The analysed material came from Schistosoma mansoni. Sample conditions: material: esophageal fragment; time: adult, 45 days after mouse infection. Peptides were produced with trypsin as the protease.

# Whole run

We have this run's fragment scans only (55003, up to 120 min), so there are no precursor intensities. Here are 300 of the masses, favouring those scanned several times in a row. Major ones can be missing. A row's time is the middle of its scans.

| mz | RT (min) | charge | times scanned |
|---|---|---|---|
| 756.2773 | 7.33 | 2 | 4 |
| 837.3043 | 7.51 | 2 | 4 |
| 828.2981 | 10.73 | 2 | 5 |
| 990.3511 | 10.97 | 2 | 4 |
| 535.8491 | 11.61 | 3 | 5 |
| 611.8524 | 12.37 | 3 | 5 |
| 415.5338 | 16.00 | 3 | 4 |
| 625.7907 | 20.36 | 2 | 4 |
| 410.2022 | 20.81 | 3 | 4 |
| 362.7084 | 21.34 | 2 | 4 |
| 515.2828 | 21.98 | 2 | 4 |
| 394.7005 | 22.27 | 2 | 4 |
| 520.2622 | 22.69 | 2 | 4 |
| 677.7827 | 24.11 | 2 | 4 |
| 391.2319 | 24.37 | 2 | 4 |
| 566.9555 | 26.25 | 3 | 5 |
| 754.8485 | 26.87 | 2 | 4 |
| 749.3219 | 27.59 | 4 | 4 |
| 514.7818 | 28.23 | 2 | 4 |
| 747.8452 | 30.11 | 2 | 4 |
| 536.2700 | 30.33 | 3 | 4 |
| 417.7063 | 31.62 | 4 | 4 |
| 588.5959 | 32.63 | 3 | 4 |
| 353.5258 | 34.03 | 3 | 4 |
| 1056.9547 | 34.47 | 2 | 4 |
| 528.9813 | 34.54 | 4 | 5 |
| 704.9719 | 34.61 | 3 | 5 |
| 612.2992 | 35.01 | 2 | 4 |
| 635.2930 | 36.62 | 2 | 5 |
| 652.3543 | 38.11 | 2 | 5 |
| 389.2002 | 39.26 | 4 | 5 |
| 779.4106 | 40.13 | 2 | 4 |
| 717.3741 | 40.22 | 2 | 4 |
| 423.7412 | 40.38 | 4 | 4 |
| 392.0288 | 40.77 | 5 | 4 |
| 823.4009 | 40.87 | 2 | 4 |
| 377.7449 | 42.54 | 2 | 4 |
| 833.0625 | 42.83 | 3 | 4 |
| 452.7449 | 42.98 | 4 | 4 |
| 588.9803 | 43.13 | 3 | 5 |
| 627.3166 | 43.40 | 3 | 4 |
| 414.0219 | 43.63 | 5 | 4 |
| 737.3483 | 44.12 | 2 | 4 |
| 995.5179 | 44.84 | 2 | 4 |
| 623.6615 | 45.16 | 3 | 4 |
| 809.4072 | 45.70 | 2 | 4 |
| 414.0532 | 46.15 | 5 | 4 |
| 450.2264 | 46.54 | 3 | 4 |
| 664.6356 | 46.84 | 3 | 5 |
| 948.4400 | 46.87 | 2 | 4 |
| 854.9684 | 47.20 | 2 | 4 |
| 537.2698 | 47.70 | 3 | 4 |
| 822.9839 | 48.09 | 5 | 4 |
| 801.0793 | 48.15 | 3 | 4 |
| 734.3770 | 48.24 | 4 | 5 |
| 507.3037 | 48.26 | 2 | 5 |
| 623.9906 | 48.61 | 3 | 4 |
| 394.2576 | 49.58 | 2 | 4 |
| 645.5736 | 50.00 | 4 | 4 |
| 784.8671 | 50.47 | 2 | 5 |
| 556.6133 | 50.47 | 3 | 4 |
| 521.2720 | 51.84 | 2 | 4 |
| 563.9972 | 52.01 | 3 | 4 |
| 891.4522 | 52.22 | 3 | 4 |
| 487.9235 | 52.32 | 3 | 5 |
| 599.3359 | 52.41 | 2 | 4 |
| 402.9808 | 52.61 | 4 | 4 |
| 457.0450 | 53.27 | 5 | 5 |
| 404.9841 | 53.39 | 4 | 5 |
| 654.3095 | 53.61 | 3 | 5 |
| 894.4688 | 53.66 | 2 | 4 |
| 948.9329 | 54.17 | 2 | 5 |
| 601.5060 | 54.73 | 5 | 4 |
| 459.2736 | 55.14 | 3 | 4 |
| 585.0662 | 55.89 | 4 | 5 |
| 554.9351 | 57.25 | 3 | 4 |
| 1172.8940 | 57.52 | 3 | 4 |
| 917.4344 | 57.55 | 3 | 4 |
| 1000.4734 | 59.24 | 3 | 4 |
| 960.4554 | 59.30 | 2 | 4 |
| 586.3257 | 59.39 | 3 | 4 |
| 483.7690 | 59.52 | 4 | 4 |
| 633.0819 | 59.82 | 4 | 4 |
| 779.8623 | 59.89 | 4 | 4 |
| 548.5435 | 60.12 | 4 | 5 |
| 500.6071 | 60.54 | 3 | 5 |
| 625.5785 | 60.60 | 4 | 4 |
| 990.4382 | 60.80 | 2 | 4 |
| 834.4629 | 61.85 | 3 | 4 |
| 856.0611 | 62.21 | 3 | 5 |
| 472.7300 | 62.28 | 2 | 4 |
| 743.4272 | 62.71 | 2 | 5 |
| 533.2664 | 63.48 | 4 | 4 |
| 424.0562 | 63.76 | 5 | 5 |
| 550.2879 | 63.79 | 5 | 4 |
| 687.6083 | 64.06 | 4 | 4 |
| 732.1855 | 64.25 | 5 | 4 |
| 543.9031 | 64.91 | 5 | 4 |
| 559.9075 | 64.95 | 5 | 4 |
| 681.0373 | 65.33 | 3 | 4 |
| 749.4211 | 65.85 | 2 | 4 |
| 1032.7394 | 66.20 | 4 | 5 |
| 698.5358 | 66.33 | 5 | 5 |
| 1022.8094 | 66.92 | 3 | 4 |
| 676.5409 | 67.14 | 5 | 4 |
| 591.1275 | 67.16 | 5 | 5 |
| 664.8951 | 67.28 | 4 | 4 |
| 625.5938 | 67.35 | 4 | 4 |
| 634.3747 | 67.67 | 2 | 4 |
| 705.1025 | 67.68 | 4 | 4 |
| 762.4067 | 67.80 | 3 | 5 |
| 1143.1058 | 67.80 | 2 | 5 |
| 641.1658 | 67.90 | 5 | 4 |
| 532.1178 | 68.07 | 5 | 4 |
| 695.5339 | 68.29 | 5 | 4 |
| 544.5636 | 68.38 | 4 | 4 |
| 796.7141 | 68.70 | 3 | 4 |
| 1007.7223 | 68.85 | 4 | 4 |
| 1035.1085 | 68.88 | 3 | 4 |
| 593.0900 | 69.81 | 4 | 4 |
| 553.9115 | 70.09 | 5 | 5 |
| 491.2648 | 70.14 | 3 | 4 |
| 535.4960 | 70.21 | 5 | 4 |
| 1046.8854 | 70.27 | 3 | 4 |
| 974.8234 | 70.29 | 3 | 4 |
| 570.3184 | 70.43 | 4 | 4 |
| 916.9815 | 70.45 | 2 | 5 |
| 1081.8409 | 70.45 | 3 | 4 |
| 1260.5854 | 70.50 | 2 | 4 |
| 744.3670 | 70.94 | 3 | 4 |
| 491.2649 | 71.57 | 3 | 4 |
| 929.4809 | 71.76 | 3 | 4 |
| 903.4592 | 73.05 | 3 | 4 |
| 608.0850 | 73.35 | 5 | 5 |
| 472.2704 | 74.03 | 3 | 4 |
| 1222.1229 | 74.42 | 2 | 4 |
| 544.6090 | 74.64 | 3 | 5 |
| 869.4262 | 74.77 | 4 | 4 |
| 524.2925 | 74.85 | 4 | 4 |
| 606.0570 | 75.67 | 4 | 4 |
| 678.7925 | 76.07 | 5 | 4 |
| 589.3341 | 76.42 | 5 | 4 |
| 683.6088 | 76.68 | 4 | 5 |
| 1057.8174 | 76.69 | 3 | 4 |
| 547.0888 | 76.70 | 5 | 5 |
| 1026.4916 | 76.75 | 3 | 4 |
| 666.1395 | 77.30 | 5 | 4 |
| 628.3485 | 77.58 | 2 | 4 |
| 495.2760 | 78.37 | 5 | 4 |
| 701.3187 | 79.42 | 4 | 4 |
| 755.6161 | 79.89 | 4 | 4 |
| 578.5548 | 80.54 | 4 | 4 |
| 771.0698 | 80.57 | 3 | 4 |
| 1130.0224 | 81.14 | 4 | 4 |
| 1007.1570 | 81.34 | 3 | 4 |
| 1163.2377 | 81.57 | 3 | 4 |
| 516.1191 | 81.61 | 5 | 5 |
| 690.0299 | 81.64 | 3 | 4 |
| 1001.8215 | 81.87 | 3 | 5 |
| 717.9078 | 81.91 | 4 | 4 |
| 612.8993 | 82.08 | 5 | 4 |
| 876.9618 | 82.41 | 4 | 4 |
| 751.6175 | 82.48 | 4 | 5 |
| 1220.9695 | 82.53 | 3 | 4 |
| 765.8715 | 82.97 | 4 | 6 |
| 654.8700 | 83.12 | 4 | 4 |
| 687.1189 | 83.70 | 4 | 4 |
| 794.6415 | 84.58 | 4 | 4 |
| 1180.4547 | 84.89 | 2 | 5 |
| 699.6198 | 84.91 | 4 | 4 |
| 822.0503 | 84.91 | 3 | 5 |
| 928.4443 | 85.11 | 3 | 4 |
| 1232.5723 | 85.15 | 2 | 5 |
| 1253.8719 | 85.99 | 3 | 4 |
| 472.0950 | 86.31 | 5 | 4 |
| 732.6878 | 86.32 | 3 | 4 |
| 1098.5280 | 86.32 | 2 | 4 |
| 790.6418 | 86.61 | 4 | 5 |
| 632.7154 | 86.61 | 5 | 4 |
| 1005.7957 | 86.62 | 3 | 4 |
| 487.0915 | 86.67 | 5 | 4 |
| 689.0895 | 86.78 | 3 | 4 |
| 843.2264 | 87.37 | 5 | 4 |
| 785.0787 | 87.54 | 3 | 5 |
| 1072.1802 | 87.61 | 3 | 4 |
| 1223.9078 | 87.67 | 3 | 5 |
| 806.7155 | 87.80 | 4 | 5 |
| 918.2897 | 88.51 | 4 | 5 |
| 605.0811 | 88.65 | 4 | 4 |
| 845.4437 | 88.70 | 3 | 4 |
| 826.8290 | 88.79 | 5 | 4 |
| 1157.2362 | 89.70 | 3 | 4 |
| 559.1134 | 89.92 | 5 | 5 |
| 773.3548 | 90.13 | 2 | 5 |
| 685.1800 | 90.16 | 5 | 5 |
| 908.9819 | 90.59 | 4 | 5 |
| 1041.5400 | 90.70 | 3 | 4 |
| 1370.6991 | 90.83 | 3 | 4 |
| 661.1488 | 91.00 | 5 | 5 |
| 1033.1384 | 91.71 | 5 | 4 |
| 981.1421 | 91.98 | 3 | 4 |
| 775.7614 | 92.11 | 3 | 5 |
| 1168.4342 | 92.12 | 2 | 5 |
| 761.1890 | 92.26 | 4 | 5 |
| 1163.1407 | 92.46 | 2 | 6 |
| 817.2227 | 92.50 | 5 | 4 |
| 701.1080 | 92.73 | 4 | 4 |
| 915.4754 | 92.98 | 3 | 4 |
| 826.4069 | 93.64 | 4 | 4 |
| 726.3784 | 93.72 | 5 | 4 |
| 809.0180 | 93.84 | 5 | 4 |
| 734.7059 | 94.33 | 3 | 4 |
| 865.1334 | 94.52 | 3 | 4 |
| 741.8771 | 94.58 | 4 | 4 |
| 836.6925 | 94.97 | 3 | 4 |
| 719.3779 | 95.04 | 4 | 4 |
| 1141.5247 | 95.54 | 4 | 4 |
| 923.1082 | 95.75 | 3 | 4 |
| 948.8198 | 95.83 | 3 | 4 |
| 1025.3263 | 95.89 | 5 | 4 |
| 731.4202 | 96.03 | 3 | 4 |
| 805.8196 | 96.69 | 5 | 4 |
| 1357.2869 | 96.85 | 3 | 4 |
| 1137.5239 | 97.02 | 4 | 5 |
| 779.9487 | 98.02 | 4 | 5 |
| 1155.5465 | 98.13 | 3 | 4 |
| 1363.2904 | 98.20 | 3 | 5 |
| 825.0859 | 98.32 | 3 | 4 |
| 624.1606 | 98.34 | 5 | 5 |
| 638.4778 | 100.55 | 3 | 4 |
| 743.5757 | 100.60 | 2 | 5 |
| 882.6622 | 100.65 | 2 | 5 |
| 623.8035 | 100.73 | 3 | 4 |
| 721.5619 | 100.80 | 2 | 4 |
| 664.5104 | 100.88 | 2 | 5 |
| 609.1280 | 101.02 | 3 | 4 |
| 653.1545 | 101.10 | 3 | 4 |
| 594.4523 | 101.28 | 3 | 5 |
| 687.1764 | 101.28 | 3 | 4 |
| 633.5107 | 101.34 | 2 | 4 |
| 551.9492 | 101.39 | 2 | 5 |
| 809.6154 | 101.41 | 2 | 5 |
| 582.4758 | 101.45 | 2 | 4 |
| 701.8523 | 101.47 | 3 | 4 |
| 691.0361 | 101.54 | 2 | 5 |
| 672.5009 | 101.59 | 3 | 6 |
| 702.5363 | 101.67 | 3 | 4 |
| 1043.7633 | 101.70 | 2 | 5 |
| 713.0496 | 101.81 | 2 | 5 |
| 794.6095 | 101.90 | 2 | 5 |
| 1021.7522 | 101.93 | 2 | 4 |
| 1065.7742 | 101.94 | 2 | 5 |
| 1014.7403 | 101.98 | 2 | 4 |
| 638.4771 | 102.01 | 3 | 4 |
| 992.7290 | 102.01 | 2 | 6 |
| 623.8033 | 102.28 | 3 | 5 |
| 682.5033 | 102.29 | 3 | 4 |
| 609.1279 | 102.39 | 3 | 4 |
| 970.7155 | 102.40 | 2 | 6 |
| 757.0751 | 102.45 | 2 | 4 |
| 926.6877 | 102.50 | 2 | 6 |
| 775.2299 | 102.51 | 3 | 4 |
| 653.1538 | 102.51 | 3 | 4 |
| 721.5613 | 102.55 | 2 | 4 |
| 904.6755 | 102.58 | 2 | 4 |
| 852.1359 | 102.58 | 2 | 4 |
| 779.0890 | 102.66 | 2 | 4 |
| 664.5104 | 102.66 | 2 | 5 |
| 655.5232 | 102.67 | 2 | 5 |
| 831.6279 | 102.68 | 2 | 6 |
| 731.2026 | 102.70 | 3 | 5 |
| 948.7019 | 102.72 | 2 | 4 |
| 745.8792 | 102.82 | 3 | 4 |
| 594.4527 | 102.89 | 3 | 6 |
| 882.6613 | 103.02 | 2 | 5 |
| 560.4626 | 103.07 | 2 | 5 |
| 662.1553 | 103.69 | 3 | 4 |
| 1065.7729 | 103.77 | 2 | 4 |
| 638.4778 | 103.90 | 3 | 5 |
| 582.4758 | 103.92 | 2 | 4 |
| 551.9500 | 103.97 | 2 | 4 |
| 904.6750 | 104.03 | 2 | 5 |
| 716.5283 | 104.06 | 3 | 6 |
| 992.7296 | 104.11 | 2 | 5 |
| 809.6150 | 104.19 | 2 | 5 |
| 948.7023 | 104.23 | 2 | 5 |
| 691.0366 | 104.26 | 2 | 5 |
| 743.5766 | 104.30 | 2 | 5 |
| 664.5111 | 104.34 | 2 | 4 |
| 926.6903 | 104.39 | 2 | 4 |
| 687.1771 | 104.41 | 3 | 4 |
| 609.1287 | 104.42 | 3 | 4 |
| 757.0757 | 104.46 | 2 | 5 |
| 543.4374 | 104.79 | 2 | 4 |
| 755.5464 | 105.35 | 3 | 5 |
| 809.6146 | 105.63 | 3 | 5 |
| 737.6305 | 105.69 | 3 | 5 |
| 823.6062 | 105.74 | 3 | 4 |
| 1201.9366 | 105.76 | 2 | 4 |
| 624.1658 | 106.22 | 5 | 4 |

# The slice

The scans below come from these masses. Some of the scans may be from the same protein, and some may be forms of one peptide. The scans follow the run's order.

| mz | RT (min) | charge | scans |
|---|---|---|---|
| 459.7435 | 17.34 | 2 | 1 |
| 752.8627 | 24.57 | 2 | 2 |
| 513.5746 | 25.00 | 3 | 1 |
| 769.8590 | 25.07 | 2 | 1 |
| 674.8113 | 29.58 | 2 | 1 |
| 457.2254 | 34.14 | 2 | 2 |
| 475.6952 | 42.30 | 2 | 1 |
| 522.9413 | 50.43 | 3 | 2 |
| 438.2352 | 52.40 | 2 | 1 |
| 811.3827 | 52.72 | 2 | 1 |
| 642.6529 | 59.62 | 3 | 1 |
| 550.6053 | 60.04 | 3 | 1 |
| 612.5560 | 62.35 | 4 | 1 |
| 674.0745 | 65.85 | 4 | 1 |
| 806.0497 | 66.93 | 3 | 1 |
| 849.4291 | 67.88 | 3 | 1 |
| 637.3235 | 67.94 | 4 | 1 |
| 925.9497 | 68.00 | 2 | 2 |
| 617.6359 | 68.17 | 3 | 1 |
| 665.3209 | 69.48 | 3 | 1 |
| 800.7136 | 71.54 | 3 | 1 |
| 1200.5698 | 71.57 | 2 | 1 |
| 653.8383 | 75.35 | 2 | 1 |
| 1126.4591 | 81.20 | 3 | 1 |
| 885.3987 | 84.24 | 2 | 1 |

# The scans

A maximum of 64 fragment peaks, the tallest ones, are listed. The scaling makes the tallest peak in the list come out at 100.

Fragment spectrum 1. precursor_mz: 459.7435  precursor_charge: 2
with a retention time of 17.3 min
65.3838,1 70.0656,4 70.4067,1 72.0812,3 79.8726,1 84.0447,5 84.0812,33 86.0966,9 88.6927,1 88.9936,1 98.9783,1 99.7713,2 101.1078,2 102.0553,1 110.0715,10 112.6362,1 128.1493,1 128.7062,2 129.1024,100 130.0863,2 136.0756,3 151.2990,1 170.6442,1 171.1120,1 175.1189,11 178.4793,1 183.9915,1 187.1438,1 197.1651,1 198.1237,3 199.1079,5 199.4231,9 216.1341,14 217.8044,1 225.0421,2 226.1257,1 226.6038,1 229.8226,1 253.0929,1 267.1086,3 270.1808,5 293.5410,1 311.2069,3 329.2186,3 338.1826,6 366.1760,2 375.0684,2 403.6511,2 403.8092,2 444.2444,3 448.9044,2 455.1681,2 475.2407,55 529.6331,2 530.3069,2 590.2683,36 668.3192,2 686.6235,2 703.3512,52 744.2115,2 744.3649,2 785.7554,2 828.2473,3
Proposed peptides:
* SKLDHYR 99%
Source protein: Putative alpha-actinin (A0A3Q0KE94)
Assignments: 175.12 is y1; 338.18 is y2; 475.24 is y3; 590.27 is y4; 703.35 is y5; 216.13 is b2; 329.22 is b3; 444.24 is b4; 744.36 is b6; 198.12 is b2-H2O; 199.11 is b2-NH3; 311.21 is b3-H2O; 253.09 is int. DH; 366.18 is int. LDH; 84.08 is immonium K-NH3; 86.10 is immonium L/I; 101.11 is immonium K; 110.07 is immonium H; 136.08 is immonium Y

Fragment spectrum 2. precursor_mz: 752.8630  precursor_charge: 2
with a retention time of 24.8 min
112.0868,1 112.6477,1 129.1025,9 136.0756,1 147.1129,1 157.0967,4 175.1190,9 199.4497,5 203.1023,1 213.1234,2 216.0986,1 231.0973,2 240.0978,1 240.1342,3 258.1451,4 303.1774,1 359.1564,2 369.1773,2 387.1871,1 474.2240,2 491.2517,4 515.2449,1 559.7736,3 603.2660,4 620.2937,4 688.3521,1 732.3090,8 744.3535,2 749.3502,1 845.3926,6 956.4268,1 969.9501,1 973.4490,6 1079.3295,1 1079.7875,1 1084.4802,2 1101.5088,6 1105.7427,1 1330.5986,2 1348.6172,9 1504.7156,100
Proposed peptides:
* GVTEQQIEEC[+57.0215]RR 99%
Source protein: Putative alpha-actinin (A0A3Q0KE94)
Assignments: 175.12 is y1; 491.25 is y3; 620.29 is y4; 559.77 is y8 2+; 1348.62 is y10; 157.10 is b2; 258.15 is b3; 387.19 is b4; 515.24 is b5; 1330.60 is b11; 474.22 is y3-NH3; 603.27 is y4-NH3; 732.31 is y5-NH3; 845.39 is y6-NH3; 973.45 is y7-NH3; 1101.51 is y8-NH3; 240.13 is b3-H2O; 369.18 is b4-H2O; 129.10 is a2; 744.35 is prec-NH3 2+; 1504.72 is prec; 203.10 is int. TE-CO; 231.10 is int. TE; 359.16 is int. TEQ; 112.09 is immonium R-NH3

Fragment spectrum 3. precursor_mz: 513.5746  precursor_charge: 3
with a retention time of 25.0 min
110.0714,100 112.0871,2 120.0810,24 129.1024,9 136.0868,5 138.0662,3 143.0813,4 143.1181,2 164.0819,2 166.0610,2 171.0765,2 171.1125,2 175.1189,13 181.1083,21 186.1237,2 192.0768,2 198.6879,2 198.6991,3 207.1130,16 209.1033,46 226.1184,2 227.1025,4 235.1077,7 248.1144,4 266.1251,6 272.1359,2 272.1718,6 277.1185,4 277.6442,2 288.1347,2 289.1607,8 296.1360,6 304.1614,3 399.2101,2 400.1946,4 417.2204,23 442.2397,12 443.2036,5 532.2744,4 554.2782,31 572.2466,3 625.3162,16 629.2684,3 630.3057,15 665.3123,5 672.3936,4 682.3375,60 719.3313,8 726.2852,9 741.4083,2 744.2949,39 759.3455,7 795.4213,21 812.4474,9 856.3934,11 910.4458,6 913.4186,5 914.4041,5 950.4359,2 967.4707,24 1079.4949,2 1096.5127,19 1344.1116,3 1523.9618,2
Proposed peptides:
* HASFEGDLGAHQNR 99%
Source protein: Putative alpha-actinin (A0A3Q0KE94)
Assignments: 175.12 is y1; 289.16 is y2; 417.22 is y3; 554.28 is y4; 277.64 is y4 2+; 625.32 is y5; 682.34 is y6; 795.42 is y7; 910.45 is y8; 967.47 is y9; 1096.51 is y10; 209.10 is b2; 296.14 is b3; 443.20 is b4; 572.25 is b5; 629.27 is b6; 744.29 is b7; 914.40 is b9; 272.14 is y2-NH3; 399.21 is y3-H2O; 400.19 is y3-NH3; 665.31 is y6-NH3; 950.44 is y9-NH3; 1079.49 is y10-NH3; 726.29 is b7-H2O; 181.11 is a2; 143.12 is int. LG-CO; 171.11 is int. LG; 207.11 is int. SF-CO; 235.11 is int. SF; 266.13 is int. HQ; 277.12 is int. FE; 110.07 is immonium H; 112.09 is immonium R-NH3; 120.08 is immonium F

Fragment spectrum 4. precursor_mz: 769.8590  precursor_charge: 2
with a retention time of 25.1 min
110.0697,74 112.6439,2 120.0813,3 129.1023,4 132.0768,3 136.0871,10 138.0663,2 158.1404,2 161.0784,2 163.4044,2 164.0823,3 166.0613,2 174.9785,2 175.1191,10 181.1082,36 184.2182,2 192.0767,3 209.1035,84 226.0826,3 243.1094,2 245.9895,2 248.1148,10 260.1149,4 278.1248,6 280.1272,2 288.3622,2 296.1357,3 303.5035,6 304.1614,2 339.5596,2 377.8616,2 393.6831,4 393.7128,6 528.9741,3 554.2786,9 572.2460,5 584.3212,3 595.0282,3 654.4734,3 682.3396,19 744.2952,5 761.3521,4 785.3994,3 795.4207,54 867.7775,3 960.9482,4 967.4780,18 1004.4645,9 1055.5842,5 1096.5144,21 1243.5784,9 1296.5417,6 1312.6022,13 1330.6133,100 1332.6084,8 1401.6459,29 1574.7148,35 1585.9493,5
Same neutral mass as scan 3, at another charge and at about the same time. Recurring here: scan 3's b5, b7, y1, y4, y6, y7, y9 and y10.
Proposed peptides:
* HASFEGDLGAHQNR 99%
Source protein: Putative alpha-actinin (A0A3Q0KE94)
Assignments: 175.12 is y1; 554.28 is y4; 682.34 is y6; 795.42 is y7; 967.48 is y9; 1096.51 is y10; 1243.58 is y11; 1330.61 is y12; 1401.65 is y13; 209.10 is b2; 296.14 is b3; 572.25 is b5; 744.30 is b7; 1312.60 is y12-H2O; 278.12 is b3-H2O; 181.11 is a2; 761.35 is prec-NH3 2+; 243.11 is int. QN; 110.07 is immonium H; 120.08 is immonium F

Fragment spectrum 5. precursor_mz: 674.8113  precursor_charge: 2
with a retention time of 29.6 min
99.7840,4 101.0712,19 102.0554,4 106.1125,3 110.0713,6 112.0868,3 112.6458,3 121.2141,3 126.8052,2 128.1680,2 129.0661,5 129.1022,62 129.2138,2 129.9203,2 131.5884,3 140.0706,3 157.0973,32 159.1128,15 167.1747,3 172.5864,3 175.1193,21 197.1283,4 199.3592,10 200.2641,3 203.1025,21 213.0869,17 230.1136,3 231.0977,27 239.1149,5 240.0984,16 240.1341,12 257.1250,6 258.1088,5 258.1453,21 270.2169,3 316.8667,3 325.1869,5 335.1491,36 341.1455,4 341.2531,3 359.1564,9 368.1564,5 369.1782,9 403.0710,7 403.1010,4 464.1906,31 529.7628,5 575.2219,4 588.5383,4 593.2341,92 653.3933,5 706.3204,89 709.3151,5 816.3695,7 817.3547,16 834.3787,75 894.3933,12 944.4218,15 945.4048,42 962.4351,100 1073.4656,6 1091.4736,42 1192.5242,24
Compared with scan 2, this peptide measures about 156.10 Da lighter. Recurring here: scan 2's b2, b3 and y1. Shifted by that mass: scan 2's y3 to 335.15 (y2 here), y4 to 464.19 (y3 here), y10 to 1192.52 (y9 here).
Proposed peptides:
* GVTEQQIEEC[+57.0215]R 99%
Source protein: Putative alpha-actinin (A0A3Q0KE94)
Assignments: 175.12 is y1; 335.15 is y2; 464.19 is y3; 593.23 is y4; 706.32 is y5; 834.38 is y6; 962.44 is y7; 1091.47 is y8; 1192.52 is y9; 157.10 is b2; 258.15 is b3; 575.22 is y4-H2O; 816.37 is y6-H2O; 817.35 is y6-NH3; 944.42 is y7-H2O; 945.40 is y7-NH3; 1073.47 is y8-H2O; 240.13 is b3-H2O; 369.18 is b4-H2O; 129.10 is a2; 203.10 is int. TE-CO; 213.09 is int. TE-H2O; 230.11 is int. EQ-CO; 231.10 is int. TE; 240.10 is int. EQ-H2O; 257.13 is int. QQ; 258.11 is int. EQ; 341.15 is int. TEQ-H2O; 359.16 is int. TEQ; 101.07 is immonium Q; 102.06 is immonium E; 112.09 is immonium R-NH3

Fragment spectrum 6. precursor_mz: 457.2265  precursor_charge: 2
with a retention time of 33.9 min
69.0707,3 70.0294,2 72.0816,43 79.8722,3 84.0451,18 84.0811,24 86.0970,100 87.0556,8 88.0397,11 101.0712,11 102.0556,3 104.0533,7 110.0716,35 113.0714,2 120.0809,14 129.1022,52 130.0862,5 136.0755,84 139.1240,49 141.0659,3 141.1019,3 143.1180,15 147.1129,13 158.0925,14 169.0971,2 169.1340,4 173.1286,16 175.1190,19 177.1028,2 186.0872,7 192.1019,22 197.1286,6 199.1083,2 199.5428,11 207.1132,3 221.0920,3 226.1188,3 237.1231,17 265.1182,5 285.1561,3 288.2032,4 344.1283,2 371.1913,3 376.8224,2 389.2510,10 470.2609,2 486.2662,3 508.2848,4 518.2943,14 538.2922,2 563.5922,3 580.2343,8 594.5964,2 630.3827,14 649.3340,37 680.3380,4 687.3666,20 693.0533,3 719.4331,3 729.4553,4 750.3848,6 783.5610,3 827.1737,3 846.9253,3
Proposed peptides:
* YTMETLR 99%
Source protein: Putative alpha-actinin (A0A3Q0KE94)
Assignments: 175.12 is y1; 288.20 is y2; 389.25 is y3; 518.29 is y4; 649.33 is y5; 750.38 is y6; 265.12 is b2; 158.09 is y1-NH3; 237.12 is a2; 84.05 is immonium E-H2O; 86.10 is immonium L/I; 102.06 is immonium E; 104.05 is immonium M; 136.08 is immonium Y

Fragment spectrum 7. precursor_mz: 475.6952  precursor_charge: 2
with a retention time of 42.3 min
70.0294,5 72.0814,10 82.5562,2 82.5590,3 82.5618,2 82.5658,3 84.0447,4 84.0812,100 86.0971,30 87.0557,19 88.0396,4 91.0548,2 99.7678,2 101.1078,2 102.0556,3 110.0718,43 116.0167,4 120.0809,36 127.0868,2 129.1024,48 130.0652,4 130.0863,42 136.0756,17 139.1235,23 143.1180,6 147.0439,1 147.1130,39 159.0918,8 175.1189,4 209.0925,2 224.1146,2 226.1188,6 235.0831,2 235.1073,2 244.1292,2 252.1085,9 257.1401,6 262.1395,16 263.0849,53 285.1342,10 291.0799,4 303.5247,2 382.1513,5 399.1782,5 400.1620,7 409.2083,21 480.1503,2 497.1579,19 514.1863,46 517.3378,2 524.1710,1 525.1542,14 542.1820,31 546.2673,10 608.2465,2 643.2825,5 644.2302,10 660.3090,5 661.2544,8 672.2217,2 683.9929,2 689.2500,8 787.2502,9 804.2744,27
Proposed peptides:
* C[+39.9949]FNHFDK 75%
* something else 25%
Source protein: Putative alpha-actinin (A0A3Q0KE94), if the peptide is right
Assignments: 147.11 is y1; 262.14 is y2; 409.21 is y3; 546.27 is y4; 660.31 is y5; 291.08 is b2; 542.18 is b4; 689.25 is b5; 804.27 is b6; 129.10 is y1-H2O; 130.09 is y1-NH3; 244.13 is y2-H2O; 643.28 is y5-NH3; 524.17 is b4-H2O; 525.15 is b4-NH3; 672.22 is b5-NH3; 787.25 is b6-NH3; 116.02 is a1; 263.08 is a2; 514.19 is a4; 661.25 is a5; 224.11 is int. NH-CO; 252.11 is int. NH; 257.14 is int. HF-CO; 285.13 is int. HF; 399.18 is int. FNH; 400.16 is int. HFD; 84.08 is immonium K-NH3; 87.06 is immonium N; 88.04 is immonium D; 101.11 is immonium K; 110.07 is immonium H; 120.08 is immonium F

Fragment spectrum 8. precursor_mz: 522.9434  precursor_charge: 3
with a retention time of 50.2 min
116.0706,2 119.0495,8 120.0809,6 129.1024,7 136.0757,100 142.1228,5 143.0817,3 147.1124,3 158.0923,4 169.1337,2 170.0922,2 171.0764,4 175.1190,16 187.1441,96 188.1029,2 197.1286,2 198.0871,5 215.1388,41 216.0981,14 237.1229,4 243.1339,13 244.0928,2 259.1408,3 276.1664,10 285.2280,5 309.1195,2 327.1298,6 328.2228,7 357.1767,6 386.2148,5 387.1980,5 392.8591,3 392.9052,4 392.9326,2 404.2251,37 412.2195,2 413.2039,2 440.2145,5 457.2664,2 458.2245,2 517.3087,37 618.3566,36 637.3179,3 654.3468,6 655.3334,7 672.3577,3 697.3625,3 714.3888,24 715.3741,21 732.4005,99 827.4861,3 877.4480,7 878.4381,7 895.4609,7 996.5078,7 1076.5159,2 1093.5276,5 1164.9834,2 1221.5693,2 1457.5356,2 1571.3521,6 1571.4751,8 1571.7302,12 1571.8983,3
Proposed peptides:
* TLLENTYNTLQTR 99%
Source protein: Putative alpha-actinin (A0A3Q0KE94)
Assignments: 175.12 is y1; 276.17 is y2; 404.23 is y3; 517.31 is y4; 618.36 is y5; 732.40 is y6; 895.46 is y7; 996.51 is y8; 215.14 is b2; 328.22 is b3; 457.27 is b4; 672.36 is b6; 158.09 is y1-NH3; 259.14 is y2-NH3; 386.21 is y3-H2O; 387.20 is y3-NH3; 714.39 is y6-H2O; 715.37 is y6-NH3; 877.45 is y7-H2O; 878.44 is y7-NH3; 1093.53 is y9-NH3; 197.13 is b2-H2O; 654.35 is b6-H2O; 655.33 is b6-NH3; 187.14 is a2; 188.10 is int. NT-CO; 198.09 is int. NT-H2O; 216.10 is int. NT; 243.13 is int. LE; 244.09 is int. EN; 357.18 is int. LEN; 458.22 is int. LENT; 136.08 is immonium Y

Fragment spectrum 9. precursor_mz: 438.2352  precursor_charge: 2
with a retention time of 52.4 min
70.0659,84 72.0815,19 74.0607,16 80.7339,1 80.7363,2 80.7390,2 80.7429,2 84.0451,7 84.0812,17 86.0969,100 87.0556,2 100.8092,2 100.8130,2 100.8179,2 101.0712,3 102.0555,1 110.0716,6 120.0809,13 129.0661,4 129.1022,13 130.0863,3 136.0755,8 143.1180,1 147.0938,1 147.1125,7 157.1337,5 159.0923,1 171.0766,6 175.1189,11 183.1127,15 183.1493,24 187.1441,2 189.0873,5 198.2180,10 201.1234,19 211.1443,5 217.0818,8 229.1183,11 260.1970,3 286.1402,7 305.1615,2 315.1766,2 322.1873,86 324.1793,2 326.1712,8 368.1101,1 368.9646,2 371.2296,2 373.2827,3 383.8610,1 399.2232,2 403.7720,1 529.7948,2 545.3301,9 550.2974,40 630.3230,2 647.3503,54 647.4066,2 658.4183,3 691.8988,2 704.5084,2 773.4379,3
Proposed peptides:
* LDPLDFR 70%
* something else 30%
Source protein: Putative alpha-actinin (A0A3Q0KE94), if the peptide is right
Assignments: 175.12 is y1; 322.19 is y2; 550.30 is y4; 647.35 is y5; 324.18 is y5 2+; 229.12 is b2; 326.17 is b3; 305.16 is y2-NH3; 630.32 is y5-NH3; 315.18 is y5-H2O 2+; 201.12 is a2; 183.15 is int. PL-CO; 211.14 is int. PL; 70.07 is immonium P; 86.10 is immonium L/I; 120.08 is immonium F

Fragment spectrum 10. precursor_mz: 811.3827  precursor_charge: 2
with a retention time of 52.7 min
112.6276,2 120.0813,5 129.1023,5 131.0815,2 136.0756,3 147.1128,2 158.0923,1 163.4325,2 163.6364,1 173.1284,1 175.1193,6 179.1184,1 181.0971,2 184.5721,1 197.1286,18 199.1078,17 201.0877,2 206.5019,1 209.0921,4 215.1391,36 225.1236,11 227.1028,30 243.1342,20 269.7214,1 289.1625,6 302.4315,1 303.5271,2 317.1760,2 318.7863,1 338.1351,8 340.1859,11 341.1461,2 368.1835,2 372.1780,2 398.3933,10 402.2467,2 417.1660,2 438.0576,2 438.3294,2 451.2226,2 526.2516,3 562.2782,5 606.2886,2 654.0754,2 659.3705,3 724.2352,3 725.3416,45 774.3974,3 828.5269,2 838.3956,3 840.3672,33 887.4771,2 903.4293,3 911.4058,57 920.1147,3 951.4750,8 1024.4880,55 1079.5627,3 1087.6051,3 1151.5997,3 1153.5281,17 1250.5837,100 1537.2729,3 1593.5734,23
Proposed peptides:
* ELEPELADYC[+57.0215]INR 99%
Source protein: Putative alpha-actinin (A0A3Q0KE94)
Assignments: 175.12 is y1; 289.16 is y2; 402.25 is y3; 562.28 is y4; 725.34 is y5; 840.37 is y6; 911.41 is y7; 1024.49 is y8; 1153.53 is y9; 1250.58 is y10; 243.13 is b2; 372.18 is b3; 158.09 is y1-NH3; 225.12 is b2-H2O; 451.22 is b4-H2O; 215.14 is a2; 199.11 is int. EP-CO; 209.09 is int. EP-H2O; 227.10 is int. EP; 340.19 is int. LEP; 526.25 is int. PELAD; 136.08 is immonium Y

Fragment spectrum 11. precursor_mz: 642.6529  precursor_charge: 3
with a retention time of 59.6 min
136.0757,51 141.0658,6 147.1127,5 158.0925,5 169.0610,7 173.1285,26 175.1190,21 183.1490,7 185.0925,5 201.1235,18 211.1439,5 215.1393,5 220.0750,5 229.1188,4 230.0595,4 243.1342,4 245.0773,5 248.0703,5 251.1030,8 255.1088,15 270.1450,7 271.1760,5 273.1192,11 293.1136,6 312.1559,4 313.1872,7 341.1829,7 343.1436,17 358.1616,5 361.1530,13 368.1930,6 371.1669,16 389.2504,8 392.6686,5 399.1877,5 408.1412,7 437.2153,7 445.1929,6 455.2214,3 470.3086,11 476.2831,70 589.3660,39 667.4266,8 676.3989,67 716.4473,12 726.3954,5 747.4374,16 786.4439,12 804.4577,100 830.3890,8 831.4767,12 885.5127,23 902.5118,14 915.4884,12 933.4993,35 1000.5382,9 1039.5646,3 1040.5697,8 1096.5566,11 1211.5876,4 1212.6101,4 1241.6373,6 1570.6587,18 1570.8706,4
Proposed peptides:
* ANSLSLEDYEGASLSTLR 99%
Source protein: Putative alpha-actinin (A0A3Q0KE94)
Assignments: 175.12 is y1; 389.25 is y3; 476.28 is y4; 589.37 is y5; 676.40 is y6; 747.44 is y7; 804.46 is y8; 933.50 is y9; 1096.56 is y10; 1211.59 is y11; 273.12 is b3; 830.39 is b8; 271.18 is y2-NH3; 786.44 is y8-H2O; 915.49 is y9-H2O; 169.06 is b2-NH3; 255.11 is b3-H2O; 368.19 is b4-H2O; 455.22 is b5-H2O; 158.09 is a2; 173.13 is int. SL-CO; 201.12 is int. SL; 215.14 is int. TL; 243.13 is int. LE; 245.08 is int. ED; 293.11 is int. YE; 358.16 is int. LED; 408.14 is int. EDY; 445.19 is int. SLED; 136.08 is immonium Y

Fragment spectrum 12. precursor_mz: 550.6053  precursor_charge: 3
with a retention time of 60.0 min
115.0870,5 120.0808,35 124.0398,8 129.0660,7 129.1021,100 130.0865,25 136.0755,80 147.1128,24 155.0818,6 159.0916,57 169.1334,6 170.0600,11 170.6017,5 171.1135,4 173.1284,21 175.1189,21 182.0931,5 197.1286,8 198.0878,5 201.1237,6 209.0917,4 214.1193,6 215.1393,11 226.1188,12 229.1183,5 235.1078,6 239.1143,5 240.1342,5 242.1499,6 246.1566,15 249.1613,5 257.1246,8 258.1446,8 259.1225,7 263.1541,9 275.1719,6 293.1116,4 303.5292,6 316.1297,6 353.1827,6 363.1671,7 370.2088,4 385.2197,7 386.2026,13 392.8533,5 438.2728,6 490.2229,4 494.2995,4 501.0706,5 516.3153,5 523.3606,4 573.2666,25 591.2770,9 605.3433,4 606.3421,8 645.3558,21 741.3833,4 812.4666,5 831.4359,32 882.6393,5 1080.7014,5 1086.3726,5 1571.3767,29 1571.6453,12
Proposed peptides:
* QAYLDPMWEIQQK 99%
Source protein: Putative alpha-actinin (A0A3Q0KE94)
Assignments: 147.11 is y1; 275.17 is y2; 516.32 is y4; 645.36 is y5; 831.44 is y6; 363.17 is b3; 591.28 is b5; 129.10 is y1-H2O; 130.09 is y1-NH3; 258.14 is y2-NH3; 385.22 is y3-H2O; 386.20 is y3-NH3; 182.09 is b2-H2O; 573.27 is b5-H2O; 370.21 is int. IQQ; 136.08 is immonium Y; 159.09 is immonium W

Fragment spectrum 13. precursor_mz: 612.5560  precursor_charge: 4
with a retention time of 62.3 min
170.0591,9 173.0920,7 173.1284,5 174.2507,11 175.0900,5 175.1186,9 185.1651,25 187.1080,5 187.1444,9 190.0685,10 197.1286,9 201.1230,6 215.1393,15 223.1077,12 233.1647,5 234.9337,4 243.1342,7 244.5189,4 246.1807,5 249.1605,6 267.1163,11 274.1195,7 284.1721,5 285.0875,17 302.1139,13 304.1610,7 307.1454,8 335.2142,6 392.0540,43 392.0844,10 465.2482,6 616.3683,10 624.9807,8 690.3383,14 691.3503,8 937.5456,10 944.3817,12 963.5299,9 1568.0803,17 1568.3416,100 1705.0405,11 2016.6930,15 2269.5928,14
Proposed peptides:
* WDAMYSLISGRDDALHQELVK 60%
* something else 40%
Source protein: Putative alpha-actinin (A0A3Q0KE94), if the peptide is right
Assignments: 246.18 is y2; 616.37 is y5; 937.55 is y8; 302.11 is b2; 274.12 is a2

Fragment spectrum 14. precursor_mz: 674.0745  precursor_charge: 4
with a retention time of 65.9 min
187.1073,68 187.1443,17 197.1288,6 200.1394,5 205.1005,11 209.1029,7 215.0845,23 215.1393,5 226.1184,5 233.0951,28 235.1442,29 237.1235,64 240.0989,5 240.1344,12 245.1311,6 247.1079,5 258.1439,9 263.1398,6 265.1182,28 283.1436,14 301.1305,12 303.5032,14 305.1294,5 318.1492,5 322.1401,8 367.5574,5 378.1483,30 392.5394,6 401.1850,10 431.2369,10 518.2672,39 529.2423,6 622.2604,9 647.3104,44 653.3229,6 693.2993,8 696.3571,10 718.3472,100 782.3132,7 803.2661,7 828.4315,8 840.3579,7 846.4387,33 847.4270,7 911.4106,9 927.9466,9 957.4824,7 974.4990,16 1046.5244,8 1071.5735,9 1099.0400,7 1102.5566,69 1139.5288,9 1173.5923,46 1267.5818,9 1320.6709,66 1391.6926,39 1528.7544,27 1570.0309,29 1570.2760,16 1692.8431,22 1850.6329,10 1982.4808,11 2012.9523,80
Proposed peptides:
* SVMTYVSAYYHAFAGAQKAESAANR 99%
Source protein: Putative alpha-actinin (A0A3Q0KE94)
Assignments: 431.24 is y4; 518.27 is y5; 647.31 is y6; 718.35 is y7; 846.44 is y8; 974.50 is y9; 1102.56 is y11; 1173.59 is y12; 1320.67 is y13; 1391.69 is y14; 696.36 is y14 2+; 1528.75 is y15; 927.95 is y17 2+; 2012.95 is y19; 187.11 is b2; 318.15 is b3; 828.43 is y8-H2O; 957.48 is y9-NH3; 401.19 is b4-H2O; 200.14 is int. KA; 205.10 is int. MT-CO; 209.10 is int. HA; 215.08 is int. MT-H2O; 233.10 is int. MT; 235.14 is int. YV-CO; 237.12 is int. TY-CO; 240.13 is int. VSA-H2O; 247.11 is int. TY-H2O; 258.14 is int. VSA; 263.14 is int. YV; 265.12 is int. TY; 301.13 is int. YH; 322.14 is int. SAY

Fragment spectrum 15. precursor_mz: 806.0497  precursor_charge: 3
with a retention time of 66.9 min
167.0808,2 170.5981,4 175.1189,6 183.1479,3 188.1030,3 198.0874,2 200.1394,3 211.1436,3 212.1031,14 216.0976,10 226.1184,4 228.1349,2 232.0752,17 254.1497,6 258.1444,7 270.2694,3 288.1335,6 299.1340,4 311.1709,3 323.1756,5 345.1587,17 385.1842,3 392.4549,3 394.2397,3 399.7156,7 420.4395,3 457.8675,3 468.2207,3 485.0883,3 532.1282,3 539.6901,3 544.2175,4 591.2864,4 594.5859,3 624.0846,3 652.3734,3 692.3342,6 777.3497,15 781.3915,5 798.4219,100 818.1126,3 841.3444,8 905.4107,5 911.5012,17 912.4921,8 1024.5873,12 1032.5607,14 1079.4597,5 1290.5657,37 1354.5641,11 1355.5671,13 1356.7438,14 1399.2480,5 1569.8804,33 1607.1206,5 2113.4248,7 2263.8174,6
Proposed peptides:
* AC[+57.0215]LVSLGFTIPNSSQGEADFM[+15.9949]R 60%
* something else 40%
Source protein: Putative alpha-actinin (A0A3Q0KE94), if the peptide is right
Assignments: 175.12 is y1; 841.34 is y7; 1354.56 is y12; 232.08 is b2; 345.16 is b3; 591.29 is y5-CH4SO; 777.35 is y7-CH4SO; 905.41 is y8-CH4SO; 1290.57 is y12-CH4SO; 1355.57 is y12 13C
Probable second peptide in the scan: AIC[+57.0215]ILNHPIPNIKNALSSQIIIPQNQVGR (4+), giving 798.42 is y7; 911.50 is y8; 1024.59 is y9; 1032.56 is b9; 1356.74 is b12

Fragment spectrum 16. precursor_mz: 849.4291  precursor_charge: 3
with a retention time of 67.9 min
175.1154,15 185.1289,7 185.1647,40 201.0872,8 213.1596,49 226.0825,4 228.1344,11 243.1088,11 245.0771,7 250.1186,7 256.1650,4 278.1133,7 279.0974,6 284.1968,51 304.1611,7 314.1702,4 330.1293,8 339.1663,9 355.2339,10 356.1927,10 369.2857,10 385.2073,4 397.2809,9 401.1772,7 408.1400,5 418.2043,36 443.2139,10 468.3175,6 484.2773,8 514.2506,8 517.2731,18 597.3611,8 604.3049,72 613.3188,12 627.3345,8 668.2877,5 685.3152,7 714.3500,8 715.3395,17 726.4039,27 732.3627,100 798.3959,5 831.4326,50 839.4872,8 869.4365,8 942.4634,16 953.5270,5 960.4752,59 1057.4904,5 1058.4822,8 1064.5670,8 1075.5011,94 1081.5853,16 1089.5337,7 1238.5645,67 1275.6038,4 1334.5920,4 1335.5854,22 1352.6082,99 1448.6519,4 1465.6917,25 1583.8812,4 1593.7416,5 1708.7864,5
Proposed peptides:
* IVAIAEELNQLNYDEVQSVNER 99%
Source protein: Putative alpha-actinin (A0A3Q0KE94)
Assignments: 304.16 is y2; 418.20 is y3; 517.27 is y4; 604.30 is y5; 732.36 is y6; 831.43 is y7; 960.48 is y8; 1075.50 is y9; 1238.56 is y10; 1352.61 is y11; 1465.69 is y12; 1593.74 is y13; 213.16 is b2; 284.20 is b3; 397.28 is b4; 468.32 is b5; 597.36 is b6; 726.40 is b7; 839.49 is b8; 953.53 is b9; 1081.59 is b10; 401.18 is y3-NH3; 714.35 is y6-H2O; 715.34 is y6-NH3; 942.46 is y8-H2O; 1057.49 is y9-H2O; 1058.48 is y9-NH3; 1334.59 is y11-H2O; 1335.59 is y11-NH3; 668.29 is y11-NH3 2+; 1448.65 is y12-NH3; 1064.57 is b10-NH3; 185.16 is a2; 369.29 is a4; 185.13 is int. AI; 201.09 is int. AE; 228.13 is int. LN; 243.11 is int. NQ; 245.08 is int. DE; 250.12 is int. NY-CO; 256.17 is int. AIA; 278.11 is int. NY; 279.10 is int. YD; 314.17 is int. IAE; 330.13 is int. AEE; 355.23 is int. VAIA; 356.19 is int. LNQ; 385.21 is int. AIAE; 408.14 is int. YDE; 443.21 is int. IAEE

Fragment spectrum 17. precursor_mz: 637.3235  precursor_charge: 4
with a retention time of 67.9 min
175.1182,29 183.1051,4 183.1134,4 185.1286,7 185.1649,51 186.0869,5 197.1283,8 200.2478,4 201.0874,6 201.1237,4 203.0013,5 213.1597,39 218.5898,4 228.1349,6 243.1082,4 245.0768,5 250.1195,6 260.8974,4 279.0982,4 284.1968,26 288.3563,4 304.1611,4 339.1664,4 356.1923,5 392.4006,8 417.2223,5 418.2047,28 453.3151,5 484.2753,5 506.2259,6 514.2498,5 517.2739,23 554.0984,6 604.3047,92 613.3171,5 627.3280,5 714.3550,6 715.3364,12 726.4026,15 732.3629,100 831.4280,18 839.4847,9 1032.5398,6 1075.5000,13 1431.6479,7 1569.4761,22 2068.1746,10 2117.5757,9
Same neutral mass as scan 16, at another charge and at about the same time. Shared peaks include that scan's b8, y2, y3, y4, y5, y6, y7 and y9.
Proposed peptides:
* IVAIAEELNQLNYDEVQSVNER 99%
Source protein: Putative alpha-actinin (A0A3Q0KE94)
Assignments: 175.12 is y1; 304.16 is y2; 418.20 is y3; 517.27 is y4; 604.30 is y5; 732.36 is y6; 831.43 is y7; 1075.50 is y9; 213.16 is b2; 284.20 is b3; 726.40 is b7; 839.48 is b8; 714.36 is y6-H2O; 715.34 is y6-NH3; 185.16 is a2; 185.13 is int. AI; 201.09 is int. AE; 228.13 is int. LN; 243.11 is int. NQ; 245.08 is int. DE; 279.10 is int. YD; 356.19 is int. LNQ; 506.23 is int. LNYD

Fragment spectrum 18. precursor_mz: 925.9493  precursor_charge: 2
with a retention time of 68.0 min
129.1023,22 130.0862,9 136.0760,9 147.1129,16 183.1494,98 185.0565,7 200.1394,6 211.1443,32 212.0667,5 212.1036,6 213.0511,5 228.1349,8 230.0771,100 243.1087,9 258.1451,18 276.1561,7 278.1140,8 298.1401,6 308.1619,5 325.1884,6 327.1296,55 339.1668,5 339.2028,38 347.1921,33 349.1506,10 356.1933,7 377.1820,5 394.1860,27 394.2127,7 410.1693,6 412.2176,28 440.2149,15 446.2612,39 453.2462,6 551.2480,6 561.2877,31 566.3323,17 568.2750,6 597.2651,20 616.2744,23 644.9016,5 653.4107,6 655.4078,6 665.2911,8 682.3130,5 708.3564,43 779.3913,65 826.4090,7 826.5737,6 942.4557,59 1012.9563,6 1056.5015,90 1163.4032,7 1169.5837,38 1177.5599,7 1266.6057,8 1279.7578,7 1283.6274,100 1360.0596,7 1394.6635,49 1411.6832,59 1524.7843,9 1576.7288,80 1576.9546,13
Proposed peptides:
* DNPIQNLNYAFDVAEK 99%
Source protein: Putative alpha-actinin (A0A3Q0KE94)
Assignments: 147.11 is y1; 276.16 is y2; 347.19 is y3; 446.26 is y4; 561.29 is y5; 708.36 is y6; 779.39 is y7; 942.46 is y8; 1056.50 is y9; 1169.58 is y10; 1283.63 is y11; 1411.68 is y12; 230.08 is b2; 327.13 is b3; 440.21 is b4; 568.28 is b5; 682.31 is b6; 129.10 is y1-H2O; 130.09 is y1-NH3; 258.15 is y2-H2O; 1266.61 is y11-NH3; 1394.66 is y12-NH3; 212.07 is b2-H2O; 213.05 is b2-NH3; 551.25 is b5-NH3; 665.29 is b6-NH3; 412.22 is a4; 183.15 is int. PI-CO; 200.14 is int. NL-CO; 211.14 is int. PI; 212.10 is int. NP; 228.13 is int. NL; 243.11 is int. QN; 278.11 is int. NY; 325.19 is int. NPI; 339.20 is int. PIQ; 349.15 is int. NYA; 356.19 is int. IQN; 453.25 is int. NPIQ; 566.33 is int. PIQNL; 136.08 is immonium Y

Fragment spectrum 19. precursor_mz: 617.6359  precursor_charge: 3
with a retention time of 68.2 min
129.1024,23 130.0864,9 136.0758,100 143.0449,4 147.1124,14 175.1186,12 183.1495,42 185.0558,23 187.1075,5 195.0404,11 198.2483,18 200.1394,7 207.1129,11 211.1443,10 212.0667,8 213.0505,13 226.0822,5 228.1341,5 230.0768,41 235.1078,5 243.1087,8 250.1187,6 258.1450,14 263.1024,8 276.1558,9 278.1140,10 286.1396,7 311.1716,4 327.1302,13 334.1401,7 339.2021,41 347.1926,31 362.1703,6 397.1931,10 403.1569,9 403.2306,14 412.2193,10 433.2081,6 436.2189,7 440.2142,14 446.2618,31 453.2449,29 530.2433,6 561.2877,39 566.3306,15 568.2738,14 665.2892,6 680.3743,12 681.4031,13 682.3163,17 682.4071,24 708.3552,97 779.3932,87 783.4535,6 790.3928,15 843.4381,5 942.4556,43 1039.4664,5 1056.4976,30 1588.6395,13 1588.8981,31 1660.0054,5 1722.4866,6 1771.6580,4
The same neutral mass as scan 18, at another charge and at about the same time. Shared peaks include scan 18's y2, y3, y4, y5, y6, y7, y8 and y9.
Proposed peptides:
* DNPIQNLNYAFDVAEK 99%
Source protein: Putative alpha-actinin (A0A3Q0KE94)
Assignments: 147.11 is y1; 276.16 is y2; 347.19 is y3; 446.26 is y4; 561.29 is y5; 708.36 is y6; 779.39 is y7; 942.46 is y8; 1056.50 is y9; 230.08 is b2; 327.13 is b3; 440.21 is b4; 568.27 is b5; 682.32 is b6; 129.10 is y1-H2O; 130.09 is y1-NH3; 258.15 is y2-H2O; 1039.47 is y9-NH3; 212.07 is b2-H2O; 213.05 is b2-NH3; 665.29 is b6-NH3; 412.22 is a4; 183.15 is int. PI-CO; 200.14 is int. NL-CO; 207.11 is int. YA-CO; 211.14 is int. PI; 228.13 is int. NL; 235.11 is int. YA; 243.11 is int. QN; 250.12 is int. NY-CO; 263.10 is int. FD; 278.11 is int. NY; 286.14 is int. DVA; 334.14 is int. AFD; 339.20 is int. PIQ; 362.17 is int. FDV; 433.21 is int. AFDV; 453.24 is int. NPIQ; 566.33 is int. PIQNL; 680.37 is int. PIQNLN; 136.08 is immonium Y

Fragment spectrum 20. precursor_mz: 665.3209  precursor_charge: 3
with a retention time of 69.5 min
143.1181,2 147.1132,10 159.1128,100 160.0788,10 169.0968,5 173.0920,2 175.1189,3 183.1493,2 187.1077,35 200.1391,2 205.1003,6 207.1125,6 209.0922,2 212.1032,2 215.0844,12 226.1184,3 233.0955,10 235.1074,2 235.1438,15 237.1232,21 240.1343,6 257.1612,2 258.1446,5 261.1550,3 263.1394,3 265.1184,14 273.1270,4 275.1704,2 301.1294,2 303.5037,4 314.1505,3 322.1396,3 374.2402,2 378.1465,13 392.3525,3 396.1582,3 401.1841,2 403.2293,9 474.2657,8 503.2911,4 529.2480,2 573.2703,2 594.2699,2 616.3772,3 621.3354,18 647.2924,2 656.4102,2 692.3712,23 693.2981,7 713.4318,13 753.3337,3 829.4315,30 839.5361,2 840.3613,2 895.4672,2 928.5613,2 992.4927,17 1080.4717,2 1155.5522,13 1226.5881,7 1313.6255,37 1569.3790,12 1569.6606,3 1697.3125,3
Against scan 14, the neutral mass is about 699.33 Da lighter. The peaks in common include that scan's b2. Shifted by that mass: that scan's y8 to 147.11 (y1 here), y9 to 275.17 (y2 here), y11 to 403.23 (y4 here), y12 to 474.27 (y5 here), y13 to 621.34 (y6 here).
Proposed peptides:
* SVMTYVSAYYHAFAGAQK 99%
Source protein: Putative alpha-actinin (A0A3Q0KE94)
Assignments: 147.11 is y1; 275.17 is y2; 403.23 is y4; 474.27 is y5; 621.34 is y6; 692.37 is y7; 829.43 is y8; 992.49 is y9; 1155.55 is y10; 1226.59 is y11; 1313.63 is y12; 187.11 is b2; 257.16 is y2-H2O; 258.14 is y2-NH3; 169.10 is b2-H2O; 401.18 is b4-H2O; 159.11 is a2; 205.10 is int. MT-CO; 207.11 is int. AY-CO; 215.08 is int. MT-H2O; 233.10 is int. MT; 235.11 is int. AY; 235.14 is int. YV-CO; 237.12 is int. TY-CO; 263.14 is int. YV; 265.12 is int. TY; 301.13 is int. YH; 322.14 is int. SAY; 378.15 is int. MTY-H2O; 396.16 is int. MTY

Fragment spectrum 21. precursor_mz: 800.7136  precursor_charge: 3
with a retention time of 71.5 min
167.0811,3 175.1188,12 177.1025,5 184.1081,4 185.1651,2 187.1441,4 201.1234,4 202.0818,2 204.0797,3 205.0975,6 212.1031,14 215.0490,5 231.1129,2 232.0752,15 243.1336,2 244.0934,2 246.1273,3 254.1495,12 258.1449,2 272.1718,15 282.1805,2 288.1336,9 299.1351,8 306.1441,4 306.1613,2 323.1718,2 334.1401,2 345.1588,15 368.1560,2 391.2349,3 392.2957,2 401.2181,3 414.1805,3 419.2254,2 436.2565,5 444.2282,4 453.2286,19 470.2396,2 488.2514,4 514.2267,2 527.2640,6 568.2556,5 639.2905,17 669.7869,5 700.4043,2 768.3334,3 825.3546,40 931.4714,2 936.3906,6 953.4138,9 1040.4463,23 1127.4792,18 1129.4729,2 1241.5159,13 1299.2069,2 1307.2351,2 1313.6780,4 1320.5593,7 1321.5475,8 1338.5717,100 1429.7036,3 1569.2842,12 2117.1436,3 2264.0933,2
Proposed peptides:
* AC[+57.0215]LVSLGFTIPNSSQGEADFMR 99%
Source protein: Putative alpha-actinin (A0A3Q0KE94)
Assignments: 175.12 is y1; 306.16 is y2; 453.23 is y3; 568.26 is y4; 639.29 is y5; 768.33 is y6; 825.35 is y7; 953.41 is y8; 1040.45 is y9; 1127.48 is y10; 1241.52 is y11; 1338.57 is y12; 669.79 is y12 2+; 232.08 is b2; 345.16 is b3; 444.23 is b4; 936.39 is y8-NH3; 1320.56 is y12-H2O; 1321.55 is y12-NH3; 931.47 is b9-H2O; 1429.70 is b14-H2O; 204.08 is a2; 177.10 is int. GF-CO; 184.11 is int. PN-CO; 201.12 is int. SL; 202.08 is int. NS; 205.10 is int. GF; 212.10 is int. PN; 258.14 is int. SLG; 288.13 is int. GFT-H2O; 299.14 is int. PNS; 306.14 is int. GFT; 334.14 is int. ADF; 419.23 is int. LGFT; 514.23 is int. PNSSQ

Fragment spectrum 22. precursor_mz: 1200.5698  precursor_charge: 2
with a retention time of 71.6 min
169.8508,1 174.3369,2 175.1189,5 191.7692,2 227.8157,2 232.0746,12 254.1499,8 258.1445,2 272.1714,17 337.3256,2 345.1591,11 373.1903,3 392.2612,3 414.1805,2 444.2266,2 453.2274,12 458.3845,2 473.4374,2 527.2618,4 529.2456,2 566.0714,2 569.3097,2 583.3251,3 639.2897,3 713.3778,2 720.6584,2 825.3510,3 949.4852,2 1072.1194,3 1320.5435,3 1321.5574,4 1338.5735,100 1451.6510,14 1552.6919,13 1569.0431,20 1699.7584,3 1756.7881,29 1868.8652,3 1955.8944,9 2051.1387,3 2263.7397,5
Same neutral mass as scan 21, at another charge and at about the same time. Recurring here: that scan's b2, b3, b4, y1, y3, y5, y7 and y12.
Proposed peptides:
* AC[+57.0215]LVSLGFTIPNSSQGEADFMR 99%
Source protein: Putative alpha-actinin (A0A3Q0KE94)
Assignments: 175.12 is y1; 453.23 is y3; 639.29 is y5; 825.35 is y7; 1338.57 is y12; 1451.65 is y13; 1552.69 is y14; 1699.76 is y15; 1756.79 is y16; 232.07 is b2; 345.16 is b3; 444.23 is b4; 949.49 is b9; 1320.54 is y12-H2O; 1321.56 is y12-NH3; 258.14 is int. SLG; 373.19 is int. C[+57.0215]LV

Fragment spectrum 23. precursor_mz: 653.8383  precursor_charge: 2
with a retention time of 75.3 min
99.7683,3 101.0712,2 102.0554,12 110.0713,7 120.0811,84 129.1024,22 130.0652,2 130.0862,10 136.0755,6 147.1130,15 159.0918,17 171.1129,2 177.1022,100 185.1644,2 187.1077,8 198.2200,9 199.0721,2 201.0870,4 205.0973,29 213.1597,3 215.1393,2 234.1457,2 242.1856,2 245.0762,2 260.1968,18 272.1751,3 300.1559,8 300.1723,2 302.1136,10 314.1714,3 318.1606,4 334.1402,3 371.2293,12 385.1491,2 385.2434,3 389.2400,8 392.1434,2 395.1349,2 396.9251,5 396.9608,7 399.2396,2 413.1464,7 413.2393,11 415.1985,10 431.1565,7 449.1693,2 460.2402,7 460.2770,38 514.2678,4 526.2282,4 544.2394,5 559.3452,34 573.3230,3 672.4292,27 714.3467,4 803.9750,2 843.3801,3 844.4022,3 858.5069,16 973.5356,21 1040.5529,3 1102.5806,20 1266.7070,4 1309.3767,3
Proposed peptides:
* GFEDWLVAEIK 99%
Source protein: Putative alpha-actinin (A0A3Q0KE94)
Assignments: 147.11 is y1; 260.20 is y2; 389.24 is y3; 460.28 is y4; 559.35 is y5; 672.43 is y6; 858.51 is y7; 973.54 is y8; 1102.58 is y9; 205.10 is b2; 334.14 is b3; 449.17 is b4; 129.10 is y1-H2O; 130.09 is y1-NH3; 242.19 is y2-H2O; 371.23 is y3-H2O; 431.16 is b4-H2O; 177.10 is a2; 171.11 is int. VA; 185.16 is int. LV-CO; 201.09 is int. AE; 213.16 is int. LV; 245.08 is int. ED; 272.18 is int. WL-CO; 300.16 is int. VAE; 300.17 is int. WL; 302.11 is int. DW; 314.17 is int. AEI; 392.14 is int. FED; 399.24 is int. WLV; 413.24 is int. LVAE; 415.20 is int. DWL; 514.27 is int. DWLV; 544.24 is int. EDWL; 102.06 is immonium E; 120.08 is immonium F; 159.09 is immonium W

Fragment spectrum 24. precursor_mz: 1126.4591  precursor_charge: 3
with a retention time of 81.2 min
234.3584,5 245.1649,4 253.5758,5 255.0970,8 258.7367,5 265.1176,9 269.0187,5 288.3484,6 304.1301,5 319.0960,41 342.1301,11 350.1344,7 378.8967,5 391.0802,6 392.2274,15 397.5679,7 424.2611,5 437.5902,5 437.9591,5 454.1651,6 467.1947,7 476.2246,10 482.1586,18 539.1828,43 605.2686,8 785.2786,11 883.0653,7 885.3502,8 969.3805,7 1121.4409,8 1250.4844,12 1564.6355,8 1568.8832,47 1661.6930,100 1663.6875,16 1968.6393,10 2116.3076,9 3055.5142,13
Proposed peptides:
* [+42.0106]-M[+15.9949]EYGYTVYPDEYFPSVQEEEEEEWDR 90%
Source protein: Putative alpha-actinin (A0A3Q0KE94)
Assignments: 476.22 is y3; 605.27 is y4; 1121.44 is y8; 1250.48 is y9; 1564.64 is y12; 1661.69 is y13; 319.10 is b2; 482.16 is b3; 539.18 is b4; 255.10 is b2-CH4SO; 785.28 is b6-H2O; 454.17 is a3; 265.12 is int. YT; 342.13 is int. PDE; 350.13 is int. EYG

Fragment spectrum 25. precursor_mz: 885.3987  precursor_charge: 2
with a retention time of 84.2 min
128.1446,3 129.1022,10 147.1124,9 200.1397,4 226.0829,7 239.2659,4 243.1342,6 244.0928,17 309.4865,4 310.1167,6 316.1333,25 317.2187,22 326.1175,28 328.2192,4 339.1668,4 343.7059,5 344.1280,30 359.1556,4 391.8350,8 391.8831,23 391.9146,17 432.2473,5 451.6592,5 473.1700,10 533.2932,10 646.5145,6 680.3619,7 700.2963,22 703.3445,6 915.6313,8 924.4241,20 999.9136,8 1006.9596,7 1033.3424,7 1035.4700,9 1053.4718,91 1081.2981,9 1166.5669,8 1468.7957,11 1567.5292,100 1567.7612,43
Proposed peptides:
* C[+57.0215]SIENIEEDFTDGLK 99%
Source protein: Putative alpha-actinin (A0A3Q0KE94)
Assignments: 147.11 is y1; 317.22 is y3; 432.25 is y4; 533.29 is y5; 680.36 is y6; 924.42 is y8; 1053.47 is y9; 1166.57 is y10; 129.10 is y1-H2O; 1035.47 is y9-H2O; 700.30 is b6-NH3

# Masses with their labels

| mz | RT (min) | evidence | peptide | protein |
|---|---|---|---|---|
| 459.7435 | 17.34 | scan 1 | SKLDHYR | Putative alpha-actinin (A0A3Q0KE94) |
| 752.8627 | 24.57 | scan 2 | GVTEQQIEEC[+57.0215]RR | Putative alpha-actinin (A0A3Q0KE94) |
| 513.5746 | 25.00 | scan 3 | HASFEGDLGAHQNR | Putative alpha-actinin (A0A3Q0KE94) |
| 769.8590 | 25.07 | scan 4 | HASFEGDLGAHQNR | Putative alpha-actinin (A0A3Q0KE94) |
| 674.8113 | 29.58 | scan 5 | GVTEQQIEEC[+57.0215]R | Putative alpha-actinin (A0A3Q0KE94) |
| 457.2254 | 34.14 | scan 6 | YTMETLR | Putative alpha-actinin (A0A3Q0KE94) |
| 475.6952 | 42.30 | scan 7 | C[+39.9949]FNHFDK (uncertain) | Putative alpha-actinin (A0A3Q0KE94), if the peptide is right |
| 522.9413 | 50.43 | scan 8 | TLLENTYNTLQTR | Putative alpha-actinin (A0A3Q0KE94) |
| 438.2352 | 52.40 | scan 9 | LDPLDFR (uncertain) | Putative alpha-actinin (A0A3Q0KE94), if the peptide is right |
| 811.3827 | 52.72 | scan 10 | ELEPELADYC[+57.0215]INR | Putative alpha-actinin (A0A3Q0KE94) |
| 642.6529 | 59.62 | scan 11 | ANSLSLEDYEGASLSTLR | Putative alpha-actinin (A0A3Q0KE94) |
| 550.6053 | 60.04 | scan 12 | QAYLDPMWEIQQK | Putative alpha-actinin (A0A3Q0KE94) |
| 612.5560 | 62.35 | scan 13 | WDAMYSLISGRDDALHQELVK (uncertain) | Putative alpha-actinin (A0A3Q0KE94), if the peptide is right |
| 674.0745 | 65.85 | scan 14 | SVMTYVSAYYHAFAGAQKAESAANR | Putative alpha-actinin (A0A3Q0KE94) |
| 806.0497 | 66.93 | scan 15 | AC[+57.0215]LVSLGFTIPNSSQGEADFM[+15.9949]R (uncertain) | Putative alpha-actinin (A0A3Q0KE94), if the peptide is right |
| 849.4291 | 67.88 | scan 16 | IVAIAEELNQLNYDEVQSVNER | Putative alpha-actinin (A0A3Q0KE94) |
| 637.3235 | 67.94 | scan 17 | IVAIAEELNQLNYDEVQSVNER | Putative alpha-actinin (A0A3Q0KE94) |
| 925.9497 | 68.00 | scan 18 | DNPIQNLNYAFDVAEK | Putative alpha-actinin (A0A3Q0KE94) |
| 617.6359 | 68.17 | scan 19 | DNPIQNLNYAFDVAEK | Putative alpha-actinin (A0A3Q0KE94) |
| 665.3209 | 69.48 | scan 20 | SVMTYVSAYYHAFAGAQK | Putative alpha-actinin (A0A3Q0KE94) |
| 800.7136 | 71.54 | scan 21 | AC[+57.0215]LVSLGFTIPNSSQGEADFMR | Putative alpha-actinin (A0A3Q0KE94) |
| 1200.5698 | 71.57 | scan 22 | AC[+57.0215]LVSLGFTIPNSSQGEADFMR | Putative alpha-actinin (A0A3Q0KE94) |
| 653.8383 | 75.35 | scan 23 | GFEDWLVAEIK | Putative alpha-actinin (A0A3Q0KE94) |
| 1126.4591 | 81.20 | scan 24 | [+42.0106]-M[+15.9949]EYGYTVYPDEYFPSVQEEEEEEWDR | Putative alpha-actinin (A0A3Q0KE94) |
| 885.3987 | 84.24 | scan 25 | C[+57.0215]SIENIEEDFTDGLK | Putative alpha-actinin (A0A3Q0KE94) |

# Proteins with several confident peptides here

- Scans 1, 2, 3, 4, 5, 6, 8, 10, 11, 12, 14, 16, 17, 18, 19, 20, 21, 22, 23, 24 and 25: 17 peptides of Putative alpha-actinin (A0A3Q0KE94). These scans cover residues 1-39, 55-69, 204-219, 242-266, 316-322, 337-349, 382-392, 419-436, 442-455, 459-480, 714-720, 748-759, 779-800 and 857-869 of its 899 residues. Scans 7, 9, 13 and 15 may belong here too.